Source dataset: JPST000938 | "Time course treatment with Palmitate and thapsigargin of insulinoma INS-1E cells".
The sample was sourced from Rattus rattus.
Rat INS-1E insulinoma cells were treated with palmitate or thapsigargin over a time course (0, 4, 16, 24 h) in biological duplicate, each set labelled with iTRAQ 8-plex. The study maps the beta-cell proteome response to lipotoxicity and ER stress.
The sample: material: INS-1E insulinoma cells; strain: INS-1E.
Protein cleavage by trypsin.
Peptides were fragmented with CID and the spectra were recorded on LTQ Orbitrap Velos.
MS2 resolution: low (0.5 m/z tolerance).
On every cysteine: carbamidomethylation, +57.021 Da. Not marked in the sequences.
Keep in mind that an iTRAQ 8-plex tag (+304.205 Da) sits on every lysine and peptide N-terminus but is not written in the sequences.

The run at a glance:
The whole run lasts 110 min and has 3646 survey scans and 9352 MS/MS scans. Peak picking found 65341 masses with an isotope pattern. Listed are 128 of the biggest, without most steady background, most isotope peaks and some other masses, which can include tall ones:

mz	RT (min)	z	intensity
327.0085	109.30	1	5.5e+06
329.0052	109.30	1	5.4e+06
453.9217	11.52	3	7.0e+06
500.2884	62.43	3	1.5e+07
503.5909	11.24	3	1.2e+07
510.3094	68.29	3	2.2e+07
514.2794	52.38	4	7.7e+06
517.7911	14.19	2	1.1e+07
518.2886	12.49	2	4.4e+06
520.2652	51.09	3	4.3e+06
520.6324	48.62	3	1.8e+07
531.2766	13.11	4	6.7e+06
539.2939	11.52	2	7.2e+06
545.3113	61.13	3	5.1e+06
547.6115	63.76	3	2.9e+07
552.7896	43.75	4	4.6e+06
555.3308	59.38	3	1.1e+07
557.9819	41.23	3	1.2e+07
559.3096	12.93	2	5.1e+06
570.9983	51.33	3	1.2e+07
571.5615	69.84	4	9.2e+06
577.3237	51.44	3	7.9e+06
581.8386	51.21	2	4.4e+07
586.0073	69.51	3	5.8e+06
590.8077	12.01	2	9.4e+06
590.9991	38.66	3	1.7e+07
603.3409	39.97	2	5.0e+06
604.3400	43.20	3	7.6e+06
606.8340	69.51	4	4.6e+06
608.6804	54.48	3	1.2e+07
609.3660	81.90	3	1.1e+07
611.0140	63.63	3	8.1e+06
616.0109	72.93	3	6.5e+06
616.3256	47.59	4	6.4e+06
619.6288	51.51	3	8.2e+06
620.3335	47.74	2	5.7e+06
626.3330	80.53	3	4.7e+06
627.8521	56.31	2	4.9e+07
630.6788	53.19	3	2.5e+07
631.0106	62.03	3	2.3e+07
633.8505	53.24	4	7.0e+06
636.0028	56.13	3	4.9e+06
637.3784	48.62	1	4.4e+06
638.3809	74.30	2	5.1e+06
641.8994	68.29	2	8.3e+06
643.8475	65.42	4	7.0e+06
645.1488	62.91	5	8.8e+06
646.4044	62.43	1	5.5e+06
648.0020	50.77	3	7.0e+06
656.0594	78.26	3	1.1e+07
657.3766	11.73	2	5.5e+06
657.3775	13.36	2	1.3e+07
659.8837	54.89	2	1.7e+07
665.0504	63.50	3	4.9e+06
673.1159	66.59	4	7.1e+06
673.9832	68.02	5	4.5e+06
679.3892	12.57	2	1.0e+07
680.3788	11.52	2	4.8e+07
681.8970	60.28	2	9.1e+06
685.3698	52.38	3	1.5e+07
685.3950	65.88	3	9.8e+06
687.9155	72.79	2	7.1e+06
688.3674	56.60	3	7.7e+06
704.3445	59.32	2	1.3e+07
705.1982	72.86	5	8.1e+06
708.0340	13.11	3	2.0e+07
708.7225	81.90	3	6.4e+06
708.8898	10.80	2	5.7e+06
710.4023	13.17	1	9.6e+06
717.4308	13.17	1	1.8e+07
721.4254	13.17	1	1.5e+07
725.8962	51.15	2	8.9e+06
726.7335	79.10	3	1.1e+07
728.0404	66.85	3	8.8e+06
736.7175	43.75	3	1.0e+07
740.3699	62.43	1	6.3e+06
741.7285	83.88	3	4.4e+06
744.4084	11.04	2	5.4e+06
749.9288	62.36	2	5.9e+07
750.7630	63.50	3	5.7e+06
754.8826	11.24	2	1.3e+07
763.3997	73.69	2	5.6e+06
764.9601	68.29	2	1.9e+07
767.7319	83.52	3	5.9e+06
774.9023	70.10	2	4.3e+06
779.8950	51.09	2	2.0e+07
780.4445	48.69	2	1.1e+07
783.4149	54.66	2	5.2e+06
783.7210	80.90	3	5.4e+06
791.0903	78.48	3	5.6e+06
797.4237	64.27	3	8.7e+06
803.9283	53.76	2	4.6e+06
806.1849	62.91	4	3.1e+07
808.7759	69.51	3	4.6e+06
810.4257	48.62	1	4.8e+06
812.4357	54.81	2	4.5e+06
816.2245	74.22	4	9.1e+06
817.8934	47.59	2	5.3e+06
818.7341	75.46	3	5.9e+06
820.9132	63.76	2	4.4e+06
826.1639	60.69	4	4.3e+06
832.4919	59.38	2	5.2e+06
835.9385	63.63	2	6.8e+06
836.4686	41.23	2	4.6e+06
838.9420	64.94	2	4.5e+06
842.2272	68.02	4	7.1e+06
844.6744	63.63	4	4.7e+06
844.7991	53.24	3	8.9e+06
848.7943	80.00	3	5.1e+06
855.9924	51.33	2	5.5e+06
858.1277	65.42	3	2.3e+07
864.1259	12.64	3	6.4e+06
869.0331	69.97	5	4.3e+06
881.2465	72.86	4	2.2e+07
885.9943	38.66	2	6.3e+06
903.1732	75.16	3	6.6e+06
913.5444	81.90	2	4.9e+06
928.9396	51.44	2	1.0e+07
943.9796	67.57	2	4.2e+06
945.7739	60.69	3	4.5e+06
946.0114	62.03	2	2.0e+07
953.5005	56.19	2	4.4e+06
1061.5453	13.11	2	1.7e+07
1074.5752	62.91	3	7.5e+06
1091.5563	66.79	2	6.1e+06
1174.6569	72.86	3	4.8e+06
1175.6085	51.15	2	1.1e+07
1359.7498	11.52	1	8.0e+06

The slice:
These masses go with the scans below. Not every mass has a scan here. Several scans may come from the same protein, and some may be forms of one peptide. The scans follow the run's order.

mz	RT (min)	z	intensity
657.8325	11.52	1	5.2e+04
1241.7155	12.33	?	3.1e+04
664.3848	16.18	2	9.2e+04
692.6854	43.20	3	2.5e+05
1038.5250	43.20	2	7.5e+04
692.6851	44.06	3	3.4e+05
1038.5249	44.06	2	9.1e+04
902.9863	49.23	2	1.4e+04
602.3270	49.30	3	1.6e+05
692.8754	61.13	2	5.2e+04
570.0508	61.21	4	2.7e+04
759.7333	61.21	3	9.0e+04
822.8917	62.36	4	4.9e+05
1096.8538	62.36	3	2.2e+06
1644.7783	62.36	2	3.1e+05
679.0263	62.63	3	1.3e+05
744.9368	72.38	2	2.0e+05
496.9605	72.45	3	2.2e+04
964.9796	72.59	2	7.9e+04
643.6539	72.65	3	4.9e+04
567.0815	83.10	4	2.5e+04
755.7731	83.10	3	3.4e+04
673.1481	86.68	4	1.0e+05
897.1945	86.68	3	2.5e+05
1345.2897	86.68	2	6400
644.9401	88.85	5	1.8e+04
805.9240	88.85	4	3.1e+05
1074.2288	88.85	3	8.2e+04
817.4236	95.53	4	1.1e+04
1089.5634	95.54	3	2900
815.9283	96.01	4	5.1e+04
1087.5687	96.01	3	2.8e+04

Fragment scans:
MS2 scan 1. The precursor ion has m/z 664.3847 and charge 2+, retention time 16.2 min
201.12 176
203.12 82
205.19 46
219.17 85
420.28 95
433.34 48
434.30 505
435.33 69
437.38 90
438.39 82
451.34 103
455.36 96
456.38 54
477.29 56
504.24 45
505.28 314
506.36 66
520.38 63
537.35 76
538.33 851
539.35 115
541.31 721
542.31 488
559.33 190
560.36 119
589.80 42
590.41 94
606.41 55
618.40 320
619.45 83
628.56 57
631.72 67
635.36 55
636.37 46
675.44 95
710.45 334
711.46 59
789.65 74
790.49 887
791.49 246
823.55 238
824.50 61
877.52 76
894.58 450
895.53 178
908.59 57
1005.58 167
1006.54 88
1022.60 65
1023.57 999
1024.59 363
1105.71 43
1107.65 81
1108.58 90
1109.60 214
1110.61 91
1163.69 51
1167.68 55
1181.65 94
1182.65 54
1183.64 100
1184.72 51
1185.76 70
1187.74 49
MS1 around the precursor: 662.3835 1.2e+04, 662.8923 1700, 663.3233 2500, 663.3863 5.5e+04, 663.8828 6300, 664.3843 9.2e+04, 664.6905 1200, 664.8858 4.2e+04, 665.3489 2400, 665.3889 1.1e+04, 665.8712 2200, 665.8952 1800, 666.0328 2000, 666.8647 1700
Marked peaks:
- 451.34: y1
- 538.33: y2
- 710.45: y4
- 823.55: y5
- 894.58: y6
- 434.30: b1
- 505.28: b2
- 618.40: b3
- 675.44: b4
- 790.49: b5
- 433.34: y1-18
- 520.38: y2-18
- 635.36: y3-18
- 477.29: a2
- 590.41: a3
- 435.33: b1 isotope
- 506.36: b2 isotope
- 539.35: y2 isotope
- 619.45: b3 isotope
- 711.46: y4 isotope
- 791.49: b5 isotope
- 824.50: y5 isotope
- 895.53: y6 isotope
Best match: EALGDSK 0.90
From: Vir like m6A methyltransferase associated (Virma, D3ZKC9, Rattus norvegicus)

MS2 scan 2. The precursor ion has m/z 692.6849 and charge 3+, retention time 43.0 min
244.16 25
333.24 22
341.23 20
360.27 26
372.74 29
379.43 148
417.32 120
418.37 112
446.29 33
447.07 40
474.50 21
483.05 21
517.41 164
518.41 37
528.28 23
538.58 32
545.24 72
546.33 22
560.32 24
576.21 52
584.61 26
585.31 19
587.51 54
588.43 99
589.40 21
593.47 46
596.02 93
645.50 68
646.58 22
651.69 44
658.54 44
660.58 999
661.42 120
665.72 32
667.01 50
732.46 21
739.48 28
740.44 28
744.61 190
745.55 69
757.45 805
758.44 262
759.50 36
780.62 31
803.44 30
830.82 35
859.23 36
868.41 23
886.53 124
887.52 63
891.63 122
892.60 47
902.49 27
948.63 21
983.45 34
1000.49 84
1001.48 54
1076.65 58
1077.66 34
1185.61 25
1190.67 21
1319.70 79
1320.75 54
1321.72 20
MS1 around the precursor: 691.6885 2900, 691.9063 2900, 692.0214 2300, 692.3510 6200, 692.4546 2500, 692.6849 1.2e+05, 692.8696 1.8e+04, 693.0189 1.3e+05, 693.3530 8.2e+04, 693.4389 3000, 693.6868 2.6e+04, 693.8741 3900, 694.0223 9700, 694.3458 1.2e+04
Marked peaks:
- 360.27: y3
- 417.32: y4
- 757.45: y7
- 379.43: y7^2
- 886.53: y8
- 1000.49: y9
- 1185.61: y11
- 593.47: y11^2
- 667.01: y12^2
- 780.62: y15^2
- 517.41: b2
- 588.43: b3
- 645.50: b4
- 744.61: b5
- 891.63: b6
- 948.63: b7
- 1076.65: b8
- 1190.67: b9
- 596.02: b9^2
- 1319.70: b10
- 660.58: b10^2
- 528.28: y5-17
- 739.48: y7-18
- 983.45: y9-17
- 518.41: b2 isotope
- 589.40: b3 isotope
- 646.58: b4 isotope
- 745.55: b5 isotope
- 758.44: y7 isotope
- 892.60: b6 isotope
- 1001.48: y9 isotope
- 1077.66: b8 isotope
- 1320.75: b10 isotope
Best match: LVAGVM[Oxidation]GQNEPDQGGQR 0.99
From: 3-hydroxyacyl-CoA dehydrogenase type-2 (Hsd17b10, O70351, Rattus norvegicus)

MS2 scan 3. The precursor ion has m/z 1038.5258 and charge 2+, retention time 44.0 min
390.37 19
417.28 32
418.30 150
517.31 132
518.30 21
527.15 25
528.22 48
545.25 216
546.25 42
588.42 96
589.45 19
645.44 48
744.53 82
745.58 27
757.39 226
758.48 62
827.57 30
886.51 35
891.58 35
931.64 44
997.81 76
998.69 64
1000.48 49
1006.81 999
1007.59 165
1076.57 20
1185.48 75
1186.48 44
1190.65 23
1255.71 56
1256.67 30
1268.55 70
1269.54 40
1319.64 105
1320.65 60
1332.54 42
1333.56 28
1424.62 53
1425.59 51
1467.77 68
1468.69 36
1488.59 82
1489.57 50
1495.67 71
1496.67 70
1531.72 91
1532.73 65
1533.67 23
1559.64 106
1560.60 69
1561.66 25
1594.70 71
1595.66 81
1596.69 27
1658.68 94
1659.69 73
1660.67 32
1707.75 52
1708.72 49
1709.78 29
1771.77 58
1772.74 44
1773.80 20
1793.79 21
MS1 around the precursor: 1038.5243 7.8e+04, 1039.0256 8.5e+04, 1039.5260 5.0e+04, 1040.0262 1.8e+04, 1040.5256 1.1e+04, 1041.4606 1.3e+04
Same neutral mass as scan 2, in a different charge state. Recurring here: that scan's b8, b9, b10, y4, y7, y8, y9 and y11.
Marked peaks:
- 417.28: y4
- 545.25: y5
- 757.39: y7
- 886.51: y8
- 1000.48: y9
- 1185.48: y11
- 1332.54: y12
- 1488.59: y14
- 1559.64: y15
- 1658.68: y16
- 418.30: b1
- 517.31: b2
- 588.42: b3
- 645.44: b4
- 744.53: b5
- 891.58: b6
- 1076.57: b8
- 1190.65: b9
- 1319.64: b10
- 1531.72: b12
- 1773.80: b15
- 527.15: y5-18
- 528.22: y5-17
- 390.37: a1
- 518.30: b2 isotope
- 546.25: y5 isotope
- 589.45: b3 isotope
- 745.58: b5 isotope
- 758.48: y7 isotope
- 1186.48: y11 isotope
- 1320.65: b10 isotope
- 1333.56: y12 isotope
- 1489.57: y14 isotope
- 1532.73: b12 isotope
- 1560.60: y15 isotope
Best match: LVAGVM[Oxidation]GQNEPDQGGQR 0.99
From: 3-hydroxyacyl-CoA dehydrogenase type-2 (Hsd17b10, O70351, Rattus norvegicus)

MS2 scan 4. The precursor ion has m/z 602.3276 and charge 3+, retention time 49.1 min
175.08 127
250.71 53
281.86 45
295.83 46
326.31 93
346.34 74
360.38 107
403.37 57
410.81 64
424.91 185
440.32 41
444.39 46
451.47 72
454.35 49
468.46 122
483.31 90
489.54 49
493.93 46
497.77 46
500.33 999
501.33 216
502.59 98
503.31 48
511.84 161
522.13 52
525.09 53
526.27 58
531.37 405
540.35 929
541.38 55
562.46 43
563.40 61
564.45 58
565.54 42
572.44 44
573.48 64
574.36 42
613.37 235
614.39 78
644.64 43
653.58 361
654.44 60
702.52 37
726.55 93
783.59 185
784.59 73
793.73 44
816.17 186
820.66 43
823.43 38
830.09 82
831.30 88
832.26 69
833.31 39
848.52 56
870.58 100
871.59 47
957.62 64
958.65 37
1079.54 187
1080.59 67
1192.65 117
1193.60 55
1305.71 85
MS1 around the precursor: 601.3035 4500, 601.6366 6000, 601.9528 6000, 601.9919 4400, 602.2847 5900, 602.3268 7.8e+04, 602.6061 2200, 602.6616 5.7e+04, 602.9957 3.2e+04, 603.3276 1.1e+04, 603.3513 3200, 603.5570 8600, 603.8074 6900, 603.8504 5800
Marked peaks:
- 175.08: y1
- 403.37: y3
- 500.33: y4
- 250.71: y4^2
- 613.37: y5
- 726.55: y6
- 783.59: y7
- 870.58: y8
- 957.62: y9
- 295.83: b2^2
- 360.38: b3^2
- 848.52: b4
- 424.91: b4^2
- 468.46: b5^2
- 511.84: b6^2
- 1079.54: b7
- 540.35: b7^2
- 1192.65: b8
- 1305.71: b9
- 653.58: b9^2
- 816.17: b12^2
- 483.31: y4-17
- 572.44: b2-18
- 531.37: b7-18^2
- 562.46: a2
- 501.33: y4 isotope
- 614.39: y5 isotope
- 784.59: y7 isotope
- 871.59: y8 isotope
- 958.65: y9 isotope
- 1080.59: b7 isotope
- 1193.60: b8 isotope
Best match: REEESSGLLPIDR 0.99
From: LIM domain 7 (Lmo7, A0ABK0LP56, Rattus norvegicus)

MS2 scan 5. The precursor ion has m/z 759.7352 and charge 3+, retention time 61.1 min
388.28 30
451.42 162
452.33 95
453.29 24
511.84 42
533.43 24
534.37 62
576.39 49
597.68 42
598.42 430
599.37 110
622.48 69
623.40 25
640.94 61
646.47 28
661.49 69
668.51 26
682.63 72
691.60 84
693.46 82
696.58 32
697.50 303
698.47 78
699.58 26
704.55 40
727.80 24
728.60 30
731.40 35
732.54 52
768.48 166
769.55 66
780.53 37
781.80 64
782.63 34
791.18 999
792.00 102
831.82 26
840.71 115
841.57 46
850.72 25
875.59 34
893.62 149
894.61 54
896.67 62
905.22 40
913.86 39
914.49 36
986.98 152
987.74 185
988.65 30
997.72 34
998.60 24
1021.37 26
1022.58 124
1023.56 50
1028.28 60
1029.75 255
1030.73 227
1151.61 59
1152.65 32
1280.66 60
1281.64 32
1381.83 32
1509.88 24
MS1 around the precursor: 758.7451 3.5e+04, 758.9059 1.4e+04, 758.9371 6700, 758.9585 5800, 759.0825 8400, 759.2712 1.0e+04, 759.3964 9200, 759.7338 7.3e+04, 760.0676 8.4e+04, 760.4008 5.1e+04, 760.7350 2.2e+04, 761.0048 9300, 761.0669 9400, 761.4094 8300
Marked peaks:
- 451.42: y1
- 598.42: y2
- 697.50: y3
- 768.48: y4
- 896.67: y5
- 997.72: y6
- 622.48: b3
- 693.46: b4
- 780.53: b5
- 893.62: b6
- 1022.58: b7
- 511.84: b7^2
- 1151.61: b8
- 576.39: b8^2
- 1280.66: b9
- 640.94: b9^2
- 1381.83: b10
- 691.60: b10^2
- 1509.88: b11
- 791.18: b12^2
- 840.71: b13^2
- 875.59: b6-18
- 599.37: y2 isotope
- 623.40: b3 isotope
- 698.47: y3 isotope
- 769.55: y4 isotope
- 894.61: b6 isotope
- 998.60: y6 isotope
- 1023.56: b7 isotope
- 1152.65: b8 isotope
- 1281.64: b9 isotope
Best match: M[Oxidation]GIASIEEETQAVM[Oxidation]K 0.99
From: RCR-type E3 ubiquitin transferase (Mycbp2, A0A8I6A2N3, Rattus norvegicus)

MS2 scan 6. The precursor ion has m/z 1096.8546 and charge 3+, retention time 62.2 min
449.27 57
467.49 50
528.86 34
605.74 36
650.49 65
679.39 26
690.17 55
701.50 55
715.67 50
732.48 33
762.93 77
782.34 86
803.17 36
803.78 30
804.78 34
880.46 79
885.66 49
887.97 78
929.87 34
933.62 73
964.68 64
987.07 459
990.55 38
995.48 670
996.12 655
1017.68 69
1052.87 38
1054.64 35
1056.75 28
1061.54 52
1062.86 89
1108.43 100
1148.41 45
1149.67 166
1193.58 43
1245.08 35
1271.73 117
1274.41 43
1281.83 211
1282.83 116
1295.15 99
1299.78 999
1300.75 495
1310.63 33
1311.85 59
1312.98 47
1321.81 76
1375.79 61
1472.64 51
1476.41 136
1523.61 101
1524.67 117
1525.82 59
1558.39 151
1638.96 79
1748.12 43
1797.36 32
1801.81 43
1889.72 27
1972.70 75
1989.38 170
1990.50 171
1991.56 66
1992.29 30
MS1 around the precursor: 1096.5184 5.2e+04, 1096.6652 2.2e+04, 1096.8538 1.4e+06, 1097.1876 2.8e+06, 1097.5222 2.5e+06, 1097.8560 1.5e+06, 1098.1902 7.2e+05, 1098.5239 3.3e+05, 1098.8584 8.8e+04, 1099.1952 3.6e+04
Marked peaks:
- 701.50: y5
- 990.55: y7
- 1061.54: y8
- 1148.41: y9
- 1523.61: y12
- 995.48: y17^2
- 1108.43: y20^2
- 1193.58: y23^2
- 1017.68: b8
- 1299.78: b12
- 1476.41: b27^2
- 1281.83: b12-18
- 1271.73: a12
- 1282.83: b12-18 isotope
- 1300.75: b12 isotope
- 1524.67: y12 isotope
Best match: QAQVATGGGPGAPPGSQPDYSAAW[Dioxidation]AEYYR 0.40
From: Far upstream element-binding protein 2 (Khsrp, Q99PF5, Rattus norvegicus), if the peptide is right

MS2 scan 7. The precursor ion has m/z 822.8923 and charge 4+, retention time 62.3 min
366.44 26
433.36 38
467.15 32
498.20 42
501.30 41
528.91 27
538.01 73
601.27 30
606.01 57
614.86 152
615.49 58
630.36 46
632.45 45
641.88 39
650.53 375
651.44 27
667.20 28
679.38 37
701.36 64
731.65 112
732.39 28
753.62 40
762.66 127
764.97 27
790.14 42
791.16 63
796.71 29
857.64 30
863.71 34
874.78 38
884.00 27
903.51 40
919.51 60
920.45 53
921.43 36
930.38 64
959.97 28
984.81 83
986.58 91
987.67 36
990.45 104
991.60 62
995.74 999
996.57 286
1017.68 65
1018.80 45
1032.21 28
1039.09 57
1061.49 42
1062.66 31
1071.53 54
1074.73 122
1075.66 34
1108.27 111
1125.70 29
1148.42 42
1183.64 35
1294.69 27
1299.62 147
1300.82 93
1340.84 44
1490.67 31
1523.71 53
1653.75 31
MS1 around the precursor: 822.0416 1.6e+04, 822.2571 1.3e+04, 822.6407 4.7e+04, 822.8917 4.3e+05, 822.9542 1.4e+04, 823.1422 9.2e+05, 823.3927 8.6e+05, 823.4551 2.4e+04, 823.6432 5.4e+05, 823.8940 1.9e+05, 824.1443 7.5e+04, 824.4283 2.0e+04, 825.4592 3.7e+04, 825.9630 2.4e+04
Marked peaks:
- 501.30: y3
- 630.36: y4
- 701.36: y5
- 919.51: y6
- 990.45: y7
- 1061.49: y8
- 1523.71: y12
- 762.66: y12^2
- 995.74: y17^2
- 1108.27: y20^2
- 433.36: b1
- 632.45: b3
- 731.65: b4
- 903.51: b6
- 1017.68: b8
- 1074.73: b9
- 614.86: b11^2
- 1299.62: b12
- 650.53: b12^2
- 986.58: y17-18^2
- 991.60: y7 isotope
- 1018.80: b8 isotope
- 1062.66: y8 isotope
- 1075.66: b9 isotope
- 1300.82: b12 isotope
Best match: QAQVATGGGPGAPPGSQPDYSAAW[Dioxidation]AEYYR 0.90
From: Far upstream element-binding protein 2 (Khsrp, Q99PF5, Rattus norvegicus)

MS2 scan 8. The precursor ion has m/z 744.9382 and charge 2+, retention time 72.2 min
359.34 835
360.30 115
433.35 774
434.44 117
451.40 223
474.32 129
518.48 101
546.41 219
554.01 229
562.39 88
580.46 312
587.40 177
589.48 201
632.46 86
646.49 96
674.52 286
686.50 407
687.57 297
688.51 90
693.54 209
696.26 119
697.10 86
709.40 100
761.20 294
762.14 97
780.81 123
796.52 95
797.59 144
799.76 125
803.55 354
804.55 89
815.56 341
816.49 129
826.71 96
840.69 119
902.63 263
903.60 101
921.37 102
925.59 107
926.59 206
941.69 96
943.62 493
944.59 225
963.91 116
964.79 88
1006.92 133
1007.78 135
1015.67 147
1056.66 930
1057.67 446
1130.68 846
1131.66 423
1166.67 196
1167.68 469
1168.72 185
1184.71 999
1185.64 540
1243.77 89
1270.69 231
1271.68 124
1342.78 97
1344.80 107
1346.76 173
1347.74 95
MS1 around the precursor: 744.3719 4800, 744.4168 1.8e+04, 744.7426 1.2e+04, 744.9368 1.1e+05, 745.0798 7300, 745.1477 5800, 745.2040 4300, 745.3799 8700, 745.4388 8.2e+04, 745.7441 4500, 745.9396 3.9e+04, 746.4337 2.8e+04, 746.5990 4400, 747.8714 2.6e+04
Marked peaks:
- 359.34: y3
- 474.32: y4
- 587.40: y5
- 686.50: y6
- 815.56: y7
- 943.62: y8
- 1056.66: y9
- 433.35: b1
- 546.41: b2
- 674.52: b3
- 803.55: b4
- 902.63: b5
- 1015.67: b6
- 1130.68: b7
- 1243.77: b8
- 797.59: y7-18
- 925.59: y8-18
- 926.59: y8-17
- 518.48: a2
- 646.49: a3
- 360.30: y3 isotope
- 434.44: b1 isotope
- 804.55: b4 isotope
- 816.49: y7 isotope
- 903.60: b5 isotope
- 944.59: y8 isotope
- 1057.67: y9 isotope
- 1131.66: b7 isotope
Best match: QLQEVLDIAR 0.99
From: Inositol hexakisphosphate and diphosphoinositol-pentakisphosphate kinase (Ppip5k2, A0A096MKF1, Rattus norvegicus)

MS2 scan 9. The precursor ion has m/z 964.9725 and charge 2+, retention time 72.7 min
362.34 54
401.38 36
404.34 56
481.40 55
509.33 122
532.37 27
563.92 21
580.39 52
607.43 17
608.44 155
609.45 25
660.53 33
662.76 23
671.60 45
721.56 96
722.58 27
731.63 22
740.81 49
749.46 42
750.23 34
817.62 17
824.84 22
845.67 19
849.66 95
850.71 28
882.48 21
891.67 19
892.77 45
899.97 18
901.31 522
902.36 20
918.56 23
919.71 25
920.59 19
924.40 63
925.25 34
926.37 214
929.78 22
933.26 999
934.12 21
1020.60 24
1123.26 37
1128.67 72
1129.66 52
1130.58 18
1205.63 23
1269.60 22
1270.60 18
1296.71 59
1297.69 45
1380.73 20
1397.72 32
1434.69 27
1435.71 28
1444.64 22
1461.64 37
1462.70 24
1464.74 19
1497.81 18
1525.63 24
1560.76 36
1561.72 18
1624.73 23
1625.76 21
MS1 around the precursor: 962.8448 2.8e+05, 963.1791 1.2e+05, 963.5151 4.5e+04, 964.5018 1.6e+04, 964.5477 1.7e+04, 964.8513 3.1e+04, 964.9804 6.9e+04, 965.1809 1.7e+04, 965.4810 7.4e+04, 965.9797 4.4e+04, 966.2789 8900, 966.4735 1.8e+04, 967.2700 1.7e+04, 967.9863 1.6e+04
Marked peaks:
- 401.38: y3
- 1269.60: y10
- 1397.72: y11
- 1525.63: y12
- 404.34: b1
- 532.37: b2
- 660.53: b3
- 731.63: b4
- 1380.73: y11-17
- 1624.73: b11-17
- 1270.60: y10 isotope
- 1625.76: b11-17 isotope
Best match: VQQACEM[Oxidation]VM[Oxidation]DILR 0.90
From: Far upstream element-binding protein 2 (Khsrp, Q99PF5, Rattus norvegicus)

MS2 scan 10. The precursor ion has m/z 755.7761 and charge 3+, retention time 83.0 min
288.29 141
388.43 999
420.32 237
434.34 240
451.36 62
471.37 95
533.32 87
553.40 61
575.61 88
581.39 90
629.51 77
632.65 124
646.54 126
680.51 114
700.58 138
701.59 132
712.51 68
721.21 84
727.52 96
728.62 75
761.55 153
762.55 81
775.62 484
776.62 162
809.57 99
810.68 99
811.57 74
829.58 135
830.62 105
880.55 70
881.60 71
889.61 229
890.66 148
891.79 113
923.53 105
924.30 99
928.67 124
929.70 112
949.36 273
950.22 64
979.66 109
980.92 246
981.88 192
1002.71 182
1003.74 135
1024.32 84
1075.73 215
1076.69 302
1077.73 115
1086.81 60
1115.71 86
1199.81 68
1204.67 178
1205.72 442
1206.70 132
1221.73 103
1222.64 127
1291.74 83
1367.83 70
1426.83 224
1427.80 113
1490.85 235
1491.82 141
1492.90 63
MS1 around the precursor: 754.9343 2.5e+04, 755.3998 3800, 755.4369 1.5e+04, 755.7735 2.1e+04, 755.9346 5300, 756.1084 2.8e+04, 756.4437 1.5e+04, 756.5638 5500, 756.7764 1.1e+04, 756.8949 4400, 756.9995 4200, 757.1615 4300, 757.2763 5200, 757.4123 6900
Marked peaks:
- 775.62: y4
- 388.43: y4^2
- 890.66: y5
- 1003.74: y6
- 632.65: y8^2
- 923.53: y13^2
- 420.32: b1
- 533.32: b2
- 646.54: b3
- 761.55: b4
- 889.61: b5
- 1002.71: b6
- 1115.71: b7
- 1490.85: b10
- 629.51: b3-17
- 762.55: b4 isotope
- 776.62: y4 isotope
- 1491.82: b10 isotope
Best match: DLLDQILM[Oxidation]LDPAKR 0.99
From: Serine/threonine-protein kinase PRP4 homolog (Prp4k, Q5RKH1, Rattus norvegicus)

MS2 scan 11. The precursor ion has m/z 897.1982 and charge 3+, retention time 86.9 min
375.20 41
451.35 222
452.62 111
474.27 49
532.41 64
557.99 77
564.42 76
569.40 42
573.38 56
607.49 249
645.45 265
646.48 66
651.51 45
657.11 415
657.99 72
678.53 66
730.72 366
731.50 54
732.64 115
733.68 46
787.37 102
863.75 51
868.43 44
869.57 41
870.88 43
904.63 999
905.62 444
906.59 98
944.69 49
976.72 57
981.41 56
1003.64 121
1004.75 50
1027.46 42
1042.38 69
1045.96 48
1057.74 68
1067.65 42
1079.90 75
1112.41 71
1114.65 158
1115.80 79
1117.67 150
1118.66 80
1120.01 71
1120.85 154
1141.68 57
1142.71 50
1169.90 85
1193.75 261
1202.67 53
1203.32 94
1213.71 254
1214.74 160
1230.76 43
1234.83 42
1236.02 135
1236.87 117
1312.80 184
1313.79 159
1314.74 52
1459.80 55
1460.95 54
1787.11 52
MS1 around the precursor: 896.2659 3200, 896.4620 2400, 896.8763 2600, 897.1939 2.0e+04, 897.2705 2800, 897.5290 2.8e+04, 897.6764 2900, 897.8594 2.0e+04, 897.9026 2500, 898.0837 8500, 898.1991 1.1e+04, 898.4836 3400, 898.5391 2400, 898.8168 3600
Marked peaks:
- 451.35: y1
- 564.42: y2
- 678.53: y3
- 904.63: y5
- 1003.64: y6
- 1117.67: y7
- 1230.76: y8
- 1079.90: y17^2
- 532.41: b2
- 645.45: b3
- 732.64: b4
- 944.69: b6
- 1057.74: b7
- 1114.65: b8
- 1213.71: b9
- 607.49: b9^2
- 1312.80: b10
- 657.11: b10^2
- 1459.80: b11
- 730.72: b11^2
- 787.37: b12^2
- 646.48: b3 isotope
- 733.68: b4 isotope
- 905.62: y5 isotope
- 1004.75: y6 isotope
- 1115.80: b8 isotope
- 1118.66: y7 isotope
- 1214.74: b9 isotope
- 1313.79: b10 isotope
- 1460.95: b11 isotope
Best match: NLISPDLGVVFLNVPENLK 0.99
From: Microtubule-associated protein 1B (Map1b, P15205, Rattus norvegicus)

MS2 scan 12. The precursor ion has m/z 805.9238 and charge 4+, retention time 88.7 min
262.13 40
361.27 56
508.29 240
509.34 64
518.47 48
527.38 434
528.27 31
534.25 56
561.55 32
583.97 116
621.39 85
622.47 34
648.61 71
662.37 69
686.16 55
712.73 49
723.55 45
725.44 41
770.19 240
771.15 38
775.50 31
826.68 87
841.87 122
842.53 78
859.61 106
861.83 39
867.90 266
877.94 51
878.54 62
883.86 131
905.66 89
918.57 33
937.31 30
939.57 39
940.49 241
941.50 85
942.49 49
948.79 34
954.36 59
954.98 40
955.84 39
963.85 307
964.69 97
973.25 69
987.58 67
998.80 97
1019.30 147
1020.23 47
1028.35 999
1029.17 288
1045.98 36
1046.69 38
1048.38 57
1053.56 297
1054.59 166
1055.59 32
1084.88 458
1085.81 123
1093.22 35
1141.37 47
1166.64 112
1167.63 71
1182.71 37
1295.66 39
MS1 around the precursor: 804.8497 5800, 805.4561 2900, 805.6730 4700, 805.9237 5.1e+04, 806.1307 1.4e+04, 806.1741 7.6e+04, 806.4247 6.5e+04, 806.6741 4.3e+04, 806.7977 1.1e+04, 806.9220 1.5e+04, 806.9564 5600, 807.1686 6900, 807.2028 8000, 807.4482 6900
Marked peaks:
- 262.13: y2
- 361.27: y3
- 508.29: y4
- 621.39: y5
- 770.19: y10^2
- 826.68: y11^2
- 883.86: y12^2
- 1141.37: y16^2
- 725.44: b3
- 940.49: b5
- 1053.56: b6
- 1166.64: b7
- 1295.66: b8
- 841.87: b11^2
- 527.38: y6^2 or b6^2
- 583.97: y7^2 or b7^2
- 963.85: y13^2 or b13^2
- 1019.30: y14-18^2 or b14-18^2
- 1028.35: y14^2 or b14^2
- 1084.88: y15^2 or b15^2
- 509.34: y4 isotope
- 622.47: y5 isotope
- 941.50: b5 isotope
- 1054.59: b6 isotope
- 1167.63: b7 isotope
Best match: SW[Dioxidation]DTNLIECNLDQELKLFVSR 0.85
From: Microtubule-associated protein 1B (Map1b, P15205, Rattus norvegicus)

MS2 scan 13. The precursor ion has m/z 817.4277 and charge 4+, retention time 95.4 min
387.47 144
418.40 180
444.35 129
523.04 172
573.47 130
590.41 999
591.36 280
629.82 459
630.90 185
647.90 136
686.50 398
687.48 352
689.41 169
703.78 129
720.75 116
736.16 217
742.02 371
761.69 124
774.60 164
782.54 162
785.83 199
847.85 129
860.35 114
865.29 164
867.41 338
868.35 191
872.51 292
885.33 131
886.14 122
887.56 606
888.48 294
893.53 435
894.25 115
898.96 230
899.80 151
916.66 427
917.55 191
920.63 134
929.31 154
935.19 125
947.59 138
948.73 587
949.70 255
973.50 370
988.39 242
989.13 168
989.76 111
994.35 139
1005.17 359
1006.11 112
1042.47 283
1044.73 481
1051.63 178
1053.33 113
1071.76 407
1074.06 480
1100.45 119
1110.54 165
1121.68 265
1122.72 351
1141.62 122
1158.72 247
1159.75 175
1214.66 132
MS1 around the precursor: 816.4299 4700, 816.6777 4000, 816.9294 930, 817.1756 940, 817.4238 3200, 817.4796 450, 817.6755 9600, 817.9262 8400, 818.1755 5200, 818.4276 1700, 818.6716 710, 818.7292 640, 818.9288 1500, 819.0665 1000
Marked peaks:
- 387.47: y3
- 573.47: y5
- 947.59: y8
- 1044.73: y9
- 523.04: y9^2
- 1158.72: y10
- 761.69: y13^2
- 898.96: y15^2
- 948.73: y16^2
- 1005.17: y17^2
- 893.53: y23^3
- 418.40: b1
- 590.41: b3
- 887.56: b6
- 1121.68: b8
- 629.82: b9^2
- 686.50: b10^2
- 736.16: b11^2
- 782.54: y7-18
- 687.48: y6 or b4
- 591.36: b3 isotope
- 888.48: b6 isotope
- 1159.75: y10 isotope
Best match: LGDPAEYAHLVQM[Oxidation]VIENPFLNGEVIR, carrying a sodium ion in place of a proton (+21.982 Da) at an undetermined site 0.90
From: 3-hydroxyacyl-CoA dehydrogenase type-2 (Hsd17b10, O70351, Rattus norvegicus)

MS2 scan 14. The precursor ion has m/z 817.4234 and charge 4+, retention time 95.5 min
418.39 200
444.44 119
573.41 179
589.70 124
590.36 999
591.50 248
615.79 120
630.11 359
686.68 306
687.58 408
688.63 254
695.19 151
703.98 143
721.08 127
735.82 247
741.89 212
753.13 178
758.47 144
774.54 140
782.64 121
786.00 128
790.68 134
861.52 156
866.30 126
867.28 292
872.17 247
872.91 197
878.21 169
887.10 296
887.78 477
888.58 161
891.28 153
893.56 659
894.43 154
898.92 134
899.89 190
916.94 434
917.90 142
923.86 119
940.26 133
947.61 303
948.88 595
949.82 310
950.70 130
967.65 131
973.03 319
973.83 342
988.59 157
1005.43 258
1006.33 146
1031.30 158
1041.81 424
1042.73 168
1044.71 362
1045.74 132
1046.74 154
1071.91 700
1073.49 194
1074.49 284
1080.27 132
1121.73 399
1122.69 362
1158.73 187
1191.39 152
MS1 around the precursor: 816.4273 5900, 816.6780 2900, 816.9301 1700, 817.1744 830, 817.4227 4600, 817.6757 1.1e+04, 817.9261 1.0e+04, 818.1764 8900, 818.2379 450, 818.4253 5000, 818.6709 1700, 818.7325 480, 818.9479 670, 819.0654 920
The same precursor as scan 13 and at about the same time. Recurring here: scan 13's b10^2, y5, y8, y9, y10, y16^2, y17^2 and y23^3.
Marked peaks:
- 573.41: y5
- 947.61: y8
- 1044.71: y9
- 1158.73: y10
- 948.88: y16^2
- 1005.43: y17^2
- 893.56: y23^3
- 418.39: b1
- 590.36: b3
- 758.47: b5
- 887.78: b6
- 1121.73: b8
- 630.11: b9^2
- 686.68: b10^2
- 782.64: y7-18
- 687.58: y6 or b4
- 591.50: b3 isotope
- 1045.74: y9 isotope
Best match: LGDPAEYAHLVQM[Oxidation]VIENPFLNGEVIR with a sodium ion in place of a proton (+21.982 Da) (unlocalised) 0.90
From: 3-hydroxyacyl-CoA dehydrogenase type-2 (Hsd17b10, O70351, Rattus norvegicus)

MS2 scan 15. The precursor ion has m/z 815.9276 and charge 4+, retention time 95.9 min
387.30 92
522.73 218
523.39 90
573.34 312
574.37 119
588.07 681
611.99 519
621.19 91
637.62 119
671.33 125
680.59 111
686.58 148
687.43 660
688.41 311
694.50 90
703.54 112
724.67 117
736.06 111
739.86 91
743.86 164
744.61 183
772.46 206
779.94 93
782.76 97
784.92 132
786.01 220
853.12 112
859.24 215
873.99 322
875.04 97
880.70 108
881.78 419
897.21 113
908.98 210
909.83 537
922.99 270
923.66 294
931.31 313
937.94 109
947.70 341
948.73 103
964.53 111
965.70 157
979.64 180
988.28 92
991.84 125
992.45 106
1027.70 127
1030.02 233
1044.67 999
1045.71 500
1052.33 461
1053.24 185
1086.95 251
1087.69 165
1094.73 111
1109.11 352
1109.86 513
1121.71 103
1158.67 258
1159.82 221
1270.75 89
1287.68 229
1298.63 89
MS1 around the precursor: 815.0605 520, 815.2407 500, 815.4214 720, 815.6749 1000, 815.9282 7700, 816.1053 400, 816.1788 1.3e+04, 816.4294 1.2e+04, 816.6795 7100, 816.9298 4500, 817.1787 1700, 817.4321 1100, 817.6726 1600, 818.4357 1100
Marked peaks:
- 387.30: y3
- 573.34: y5
- 947.70: y8
- 1044.67: y9
- 1158.67: y10
- 1121.71: b8
- 694.50: b10^2
- 743.86: b11^2
- 881.78: b13^2
- 931.31: b14^2
- 1052.33: b16^2
- 1109.11: b17^2
- 687.43: y6 or b4
- 574.37: y5 isotope
- 948.73: y8 isotope
- 1045.71: y9 isotope
- 1159.82: y10 isotope
Best match: LGDPAEYAH[Oxidation]LVQM[Oxidation]VIENPFLNGEVIR 0.45; or LGDP[Oxidation]AEYAHLVQM[Oxidation]VIENPFLNGEVIR 0.25
Too few site-determining ions to place the modification firmly.
From: 3-hydroxyacyl-CoA dehydrogenase type-2 (Hsd17b10, O70351, Rattus norvegicus), if the peptide is right

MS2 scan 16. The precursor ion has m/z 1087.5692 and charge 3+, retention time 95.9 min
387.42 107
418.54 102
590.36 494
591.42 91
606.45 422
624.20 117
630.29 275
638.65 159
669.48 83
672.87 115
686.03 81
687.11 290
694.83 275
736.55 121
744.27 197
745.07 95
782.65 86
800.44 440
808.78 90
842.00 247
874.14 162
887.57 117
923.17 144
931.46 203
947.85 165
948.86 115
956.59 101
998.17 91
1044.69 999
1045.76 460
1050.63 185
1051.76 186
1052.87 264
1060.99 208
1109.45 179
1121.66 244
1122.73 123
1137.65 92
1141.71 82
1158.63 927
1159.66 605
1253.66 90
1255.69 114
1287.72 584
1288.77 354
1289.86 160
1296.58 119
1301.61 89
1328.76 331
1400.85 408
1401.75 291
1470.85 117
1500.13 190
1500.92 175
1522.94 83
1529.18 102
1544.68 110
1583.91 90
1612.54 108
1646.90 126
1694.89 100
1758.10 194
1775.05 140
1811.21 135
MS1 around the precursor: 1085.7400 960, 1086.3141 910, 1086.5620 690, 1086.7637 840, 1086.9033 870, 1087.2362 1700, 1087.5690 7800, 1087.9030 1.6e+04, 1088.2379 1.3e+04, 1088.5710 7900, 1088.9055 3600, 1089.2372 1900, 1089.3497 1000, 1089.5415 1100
Relative to scan 14, this peptide measures about 5.98 Da lighter. Recurring here: that scan's b3, b6, b8, y9 and y10.
Marked peaks:
- 387.42: y3
- 800.44: y7
- 1044.69: y9
- 1158.63: y10
- 1400.85: y12
- 1646.90: y14
- 1775.05: y15
- 590.36: b3
- 887.57: b6
- 1050.63: b7
- 1121.66: b8
- 744.27: b11^2
- 931.46: b14^2
- 1109.45: b17^2
- 1141.71: y10-17
- 669.48: b4-18 or y6-18
- 591.42: b3 isotope
- 1045.76: y9 isotope
- 1122.73: b8 isotope
- 1159.66: y10 isotope
- 1401.75: y12 isotope
Best match: LGDPAEYAH[Oxidation]LVQM[Oxidation]VIENPFLNGEVIR 0.65
From: 3-hydroxyacyl-CoA dehydrogenase type-2 (Hsd17b10, O70351, Rattus norvegicus), if the peptide is right

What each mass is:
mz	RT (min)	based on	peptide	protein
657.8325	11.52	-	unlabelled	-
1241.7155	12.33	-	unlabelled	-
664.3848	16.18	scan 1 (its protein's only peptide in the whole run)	EALGDSK	Virma (rests on one peptide)
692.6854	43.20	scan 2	LVAGVM[Oxidation]GQNEPDQGGQR	Hsd17b10
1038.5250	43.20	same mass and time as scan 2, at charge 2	LVAGVM[Oxidation]GQNEPDQGGQR	Hsd17b10
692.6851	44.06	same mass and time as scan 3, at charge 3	LVAGVM[Oxidation]GQNEPDQGGQR	Hsd17b10
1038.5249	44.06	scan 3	LVAGVM[Oxidation]GQNEPDQGGQR	Hsd17b10
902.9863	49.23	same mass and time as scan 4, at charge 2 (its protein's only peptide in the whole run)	REEESSGLLPIDR	Lmo7 (rests on one peptide)
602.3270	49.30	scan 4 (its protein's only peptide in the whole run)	REEESSGLLPIDR	Lmo7 (rests on one peptide)
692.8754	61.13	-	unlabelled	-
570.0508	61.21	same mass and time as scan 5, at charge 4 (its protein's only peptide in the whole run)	M[Oxidation]GIASIEEETQAVM[Oxidation]K	Mycbp2 (rests on one peptide)
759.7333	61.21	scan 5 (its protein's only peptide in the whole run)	M[Oxidation]GIASIEEETQAVM[Oxidation]K	Mycbp2 (rests on one peptide)
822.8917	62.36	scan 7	QAQVATGGGPGAPPGSQPDYSAAW[Dioxidation]AEYYR	Khsrp
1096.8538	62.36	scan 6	QAQVATGGGPGAPPGSQPDYSAAW[Dioxidation]AEYYR (only a guess)	Khsrp, if the peptide is right
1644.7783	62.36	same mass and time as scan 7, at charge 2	QAQVATGGGPGAPPGSQPDYSAAW[Dioxidation]AEYYR	Khsrp
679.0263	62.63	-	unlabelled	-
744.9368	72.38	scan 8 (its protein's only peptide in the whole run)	QLQEVLDIAR	Ppip5k2 (rests on one peptide)
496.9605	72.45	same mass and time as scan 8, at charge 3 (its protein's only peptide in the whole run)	QLQEVLDIAR	Ppip5k2 (rests on one peptide)
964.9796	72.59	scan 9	VQQACEM[Oxidation]VM[Oxidation]DILR	Khsrp
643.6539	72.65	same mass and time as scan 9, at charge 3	VQQACEM[Oxidation]VM[Oxidation]DILR	Khsrp
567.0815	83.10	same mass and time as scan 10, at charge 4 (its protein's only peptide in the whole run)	DLLDQILM[Oxidation]LDPAKR	Prp4k (rests on one peptide)
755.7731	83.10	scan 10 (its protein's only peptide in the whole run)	DLLDQILM[Oxidation]LDPAKR	Prp4k (rests on one peptide)
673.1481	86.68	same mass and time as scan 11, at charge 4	NLISPDLGVVFLNVPENLK	Map1b
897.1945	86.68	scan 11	NLISPDLGVVFLNVPENLK	Map1b
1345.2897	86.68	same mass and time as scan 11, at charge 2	NLISPDLGVVFLNVPENLK	Map1b
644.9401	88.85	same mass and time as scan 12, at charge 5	SW[Dioxidation]DTNLIECNLDQELKLFVSR	Map1b
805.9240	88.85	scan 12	SW[Dioxidation]DTNLIECNLDQELKLFVSR	Map1b
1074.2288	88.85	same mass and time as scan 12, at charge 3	SW[Dioxidation]DTNLIECNLDQELKLFVSR	Map1b
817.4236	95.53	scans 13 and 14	LGDPAEYAHLVQM[Oxidation]VIENPFLNGEVIR + a sodium ion in place of a proton (+21.982 Da) (site open)	Hsd17b10
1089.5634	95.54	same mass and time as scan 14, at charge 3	LGDPAEYAHLVQM[Oxidation]VIENPFLNGEVIR and a sodium ion in place of a proton (+21.982 Da), position not fixed by the fragments	Hsd17b10
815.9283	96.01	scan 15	LGDPAEYAH[Oxidation]LVQM[Oxidation]VIENPFLNGEVIR (only a guess)	Hsd17b10, if the peptide is right
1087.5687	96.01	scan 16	LGDPAEYAH[Oxidation]LVQM[Oxidation]VIENPFLNGEVIR (uncertain)	Hsd17b10, if the peptide is right

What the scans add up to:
- Scans 2, 3, 13 and 14: 2 peptides of 3-hydroxyacyl-CoA dehydrogenase type-2 (Hsd17b10, O70351, Rattus norvegicus). These scans cover residues 131-147 and 227-252 of its 261 residues. Scans 15 and 16 may belong here too.
- Scans 7 and 9: 2 peptides of Far upstream element-binding protein 2 (Khsrp, Q99PF5, Rattus norvegicus). These scans cover residues 293-305 and 656-684 of its 721 residues. Scan 6 may belong here too.
- Scans 11 and 12: 2 peptides of Microtubule-associated protein 1B (Map1b, P15205, Rattus norvegicus). These scans cover residues 65-85 and 348-366 of its 2461 residues.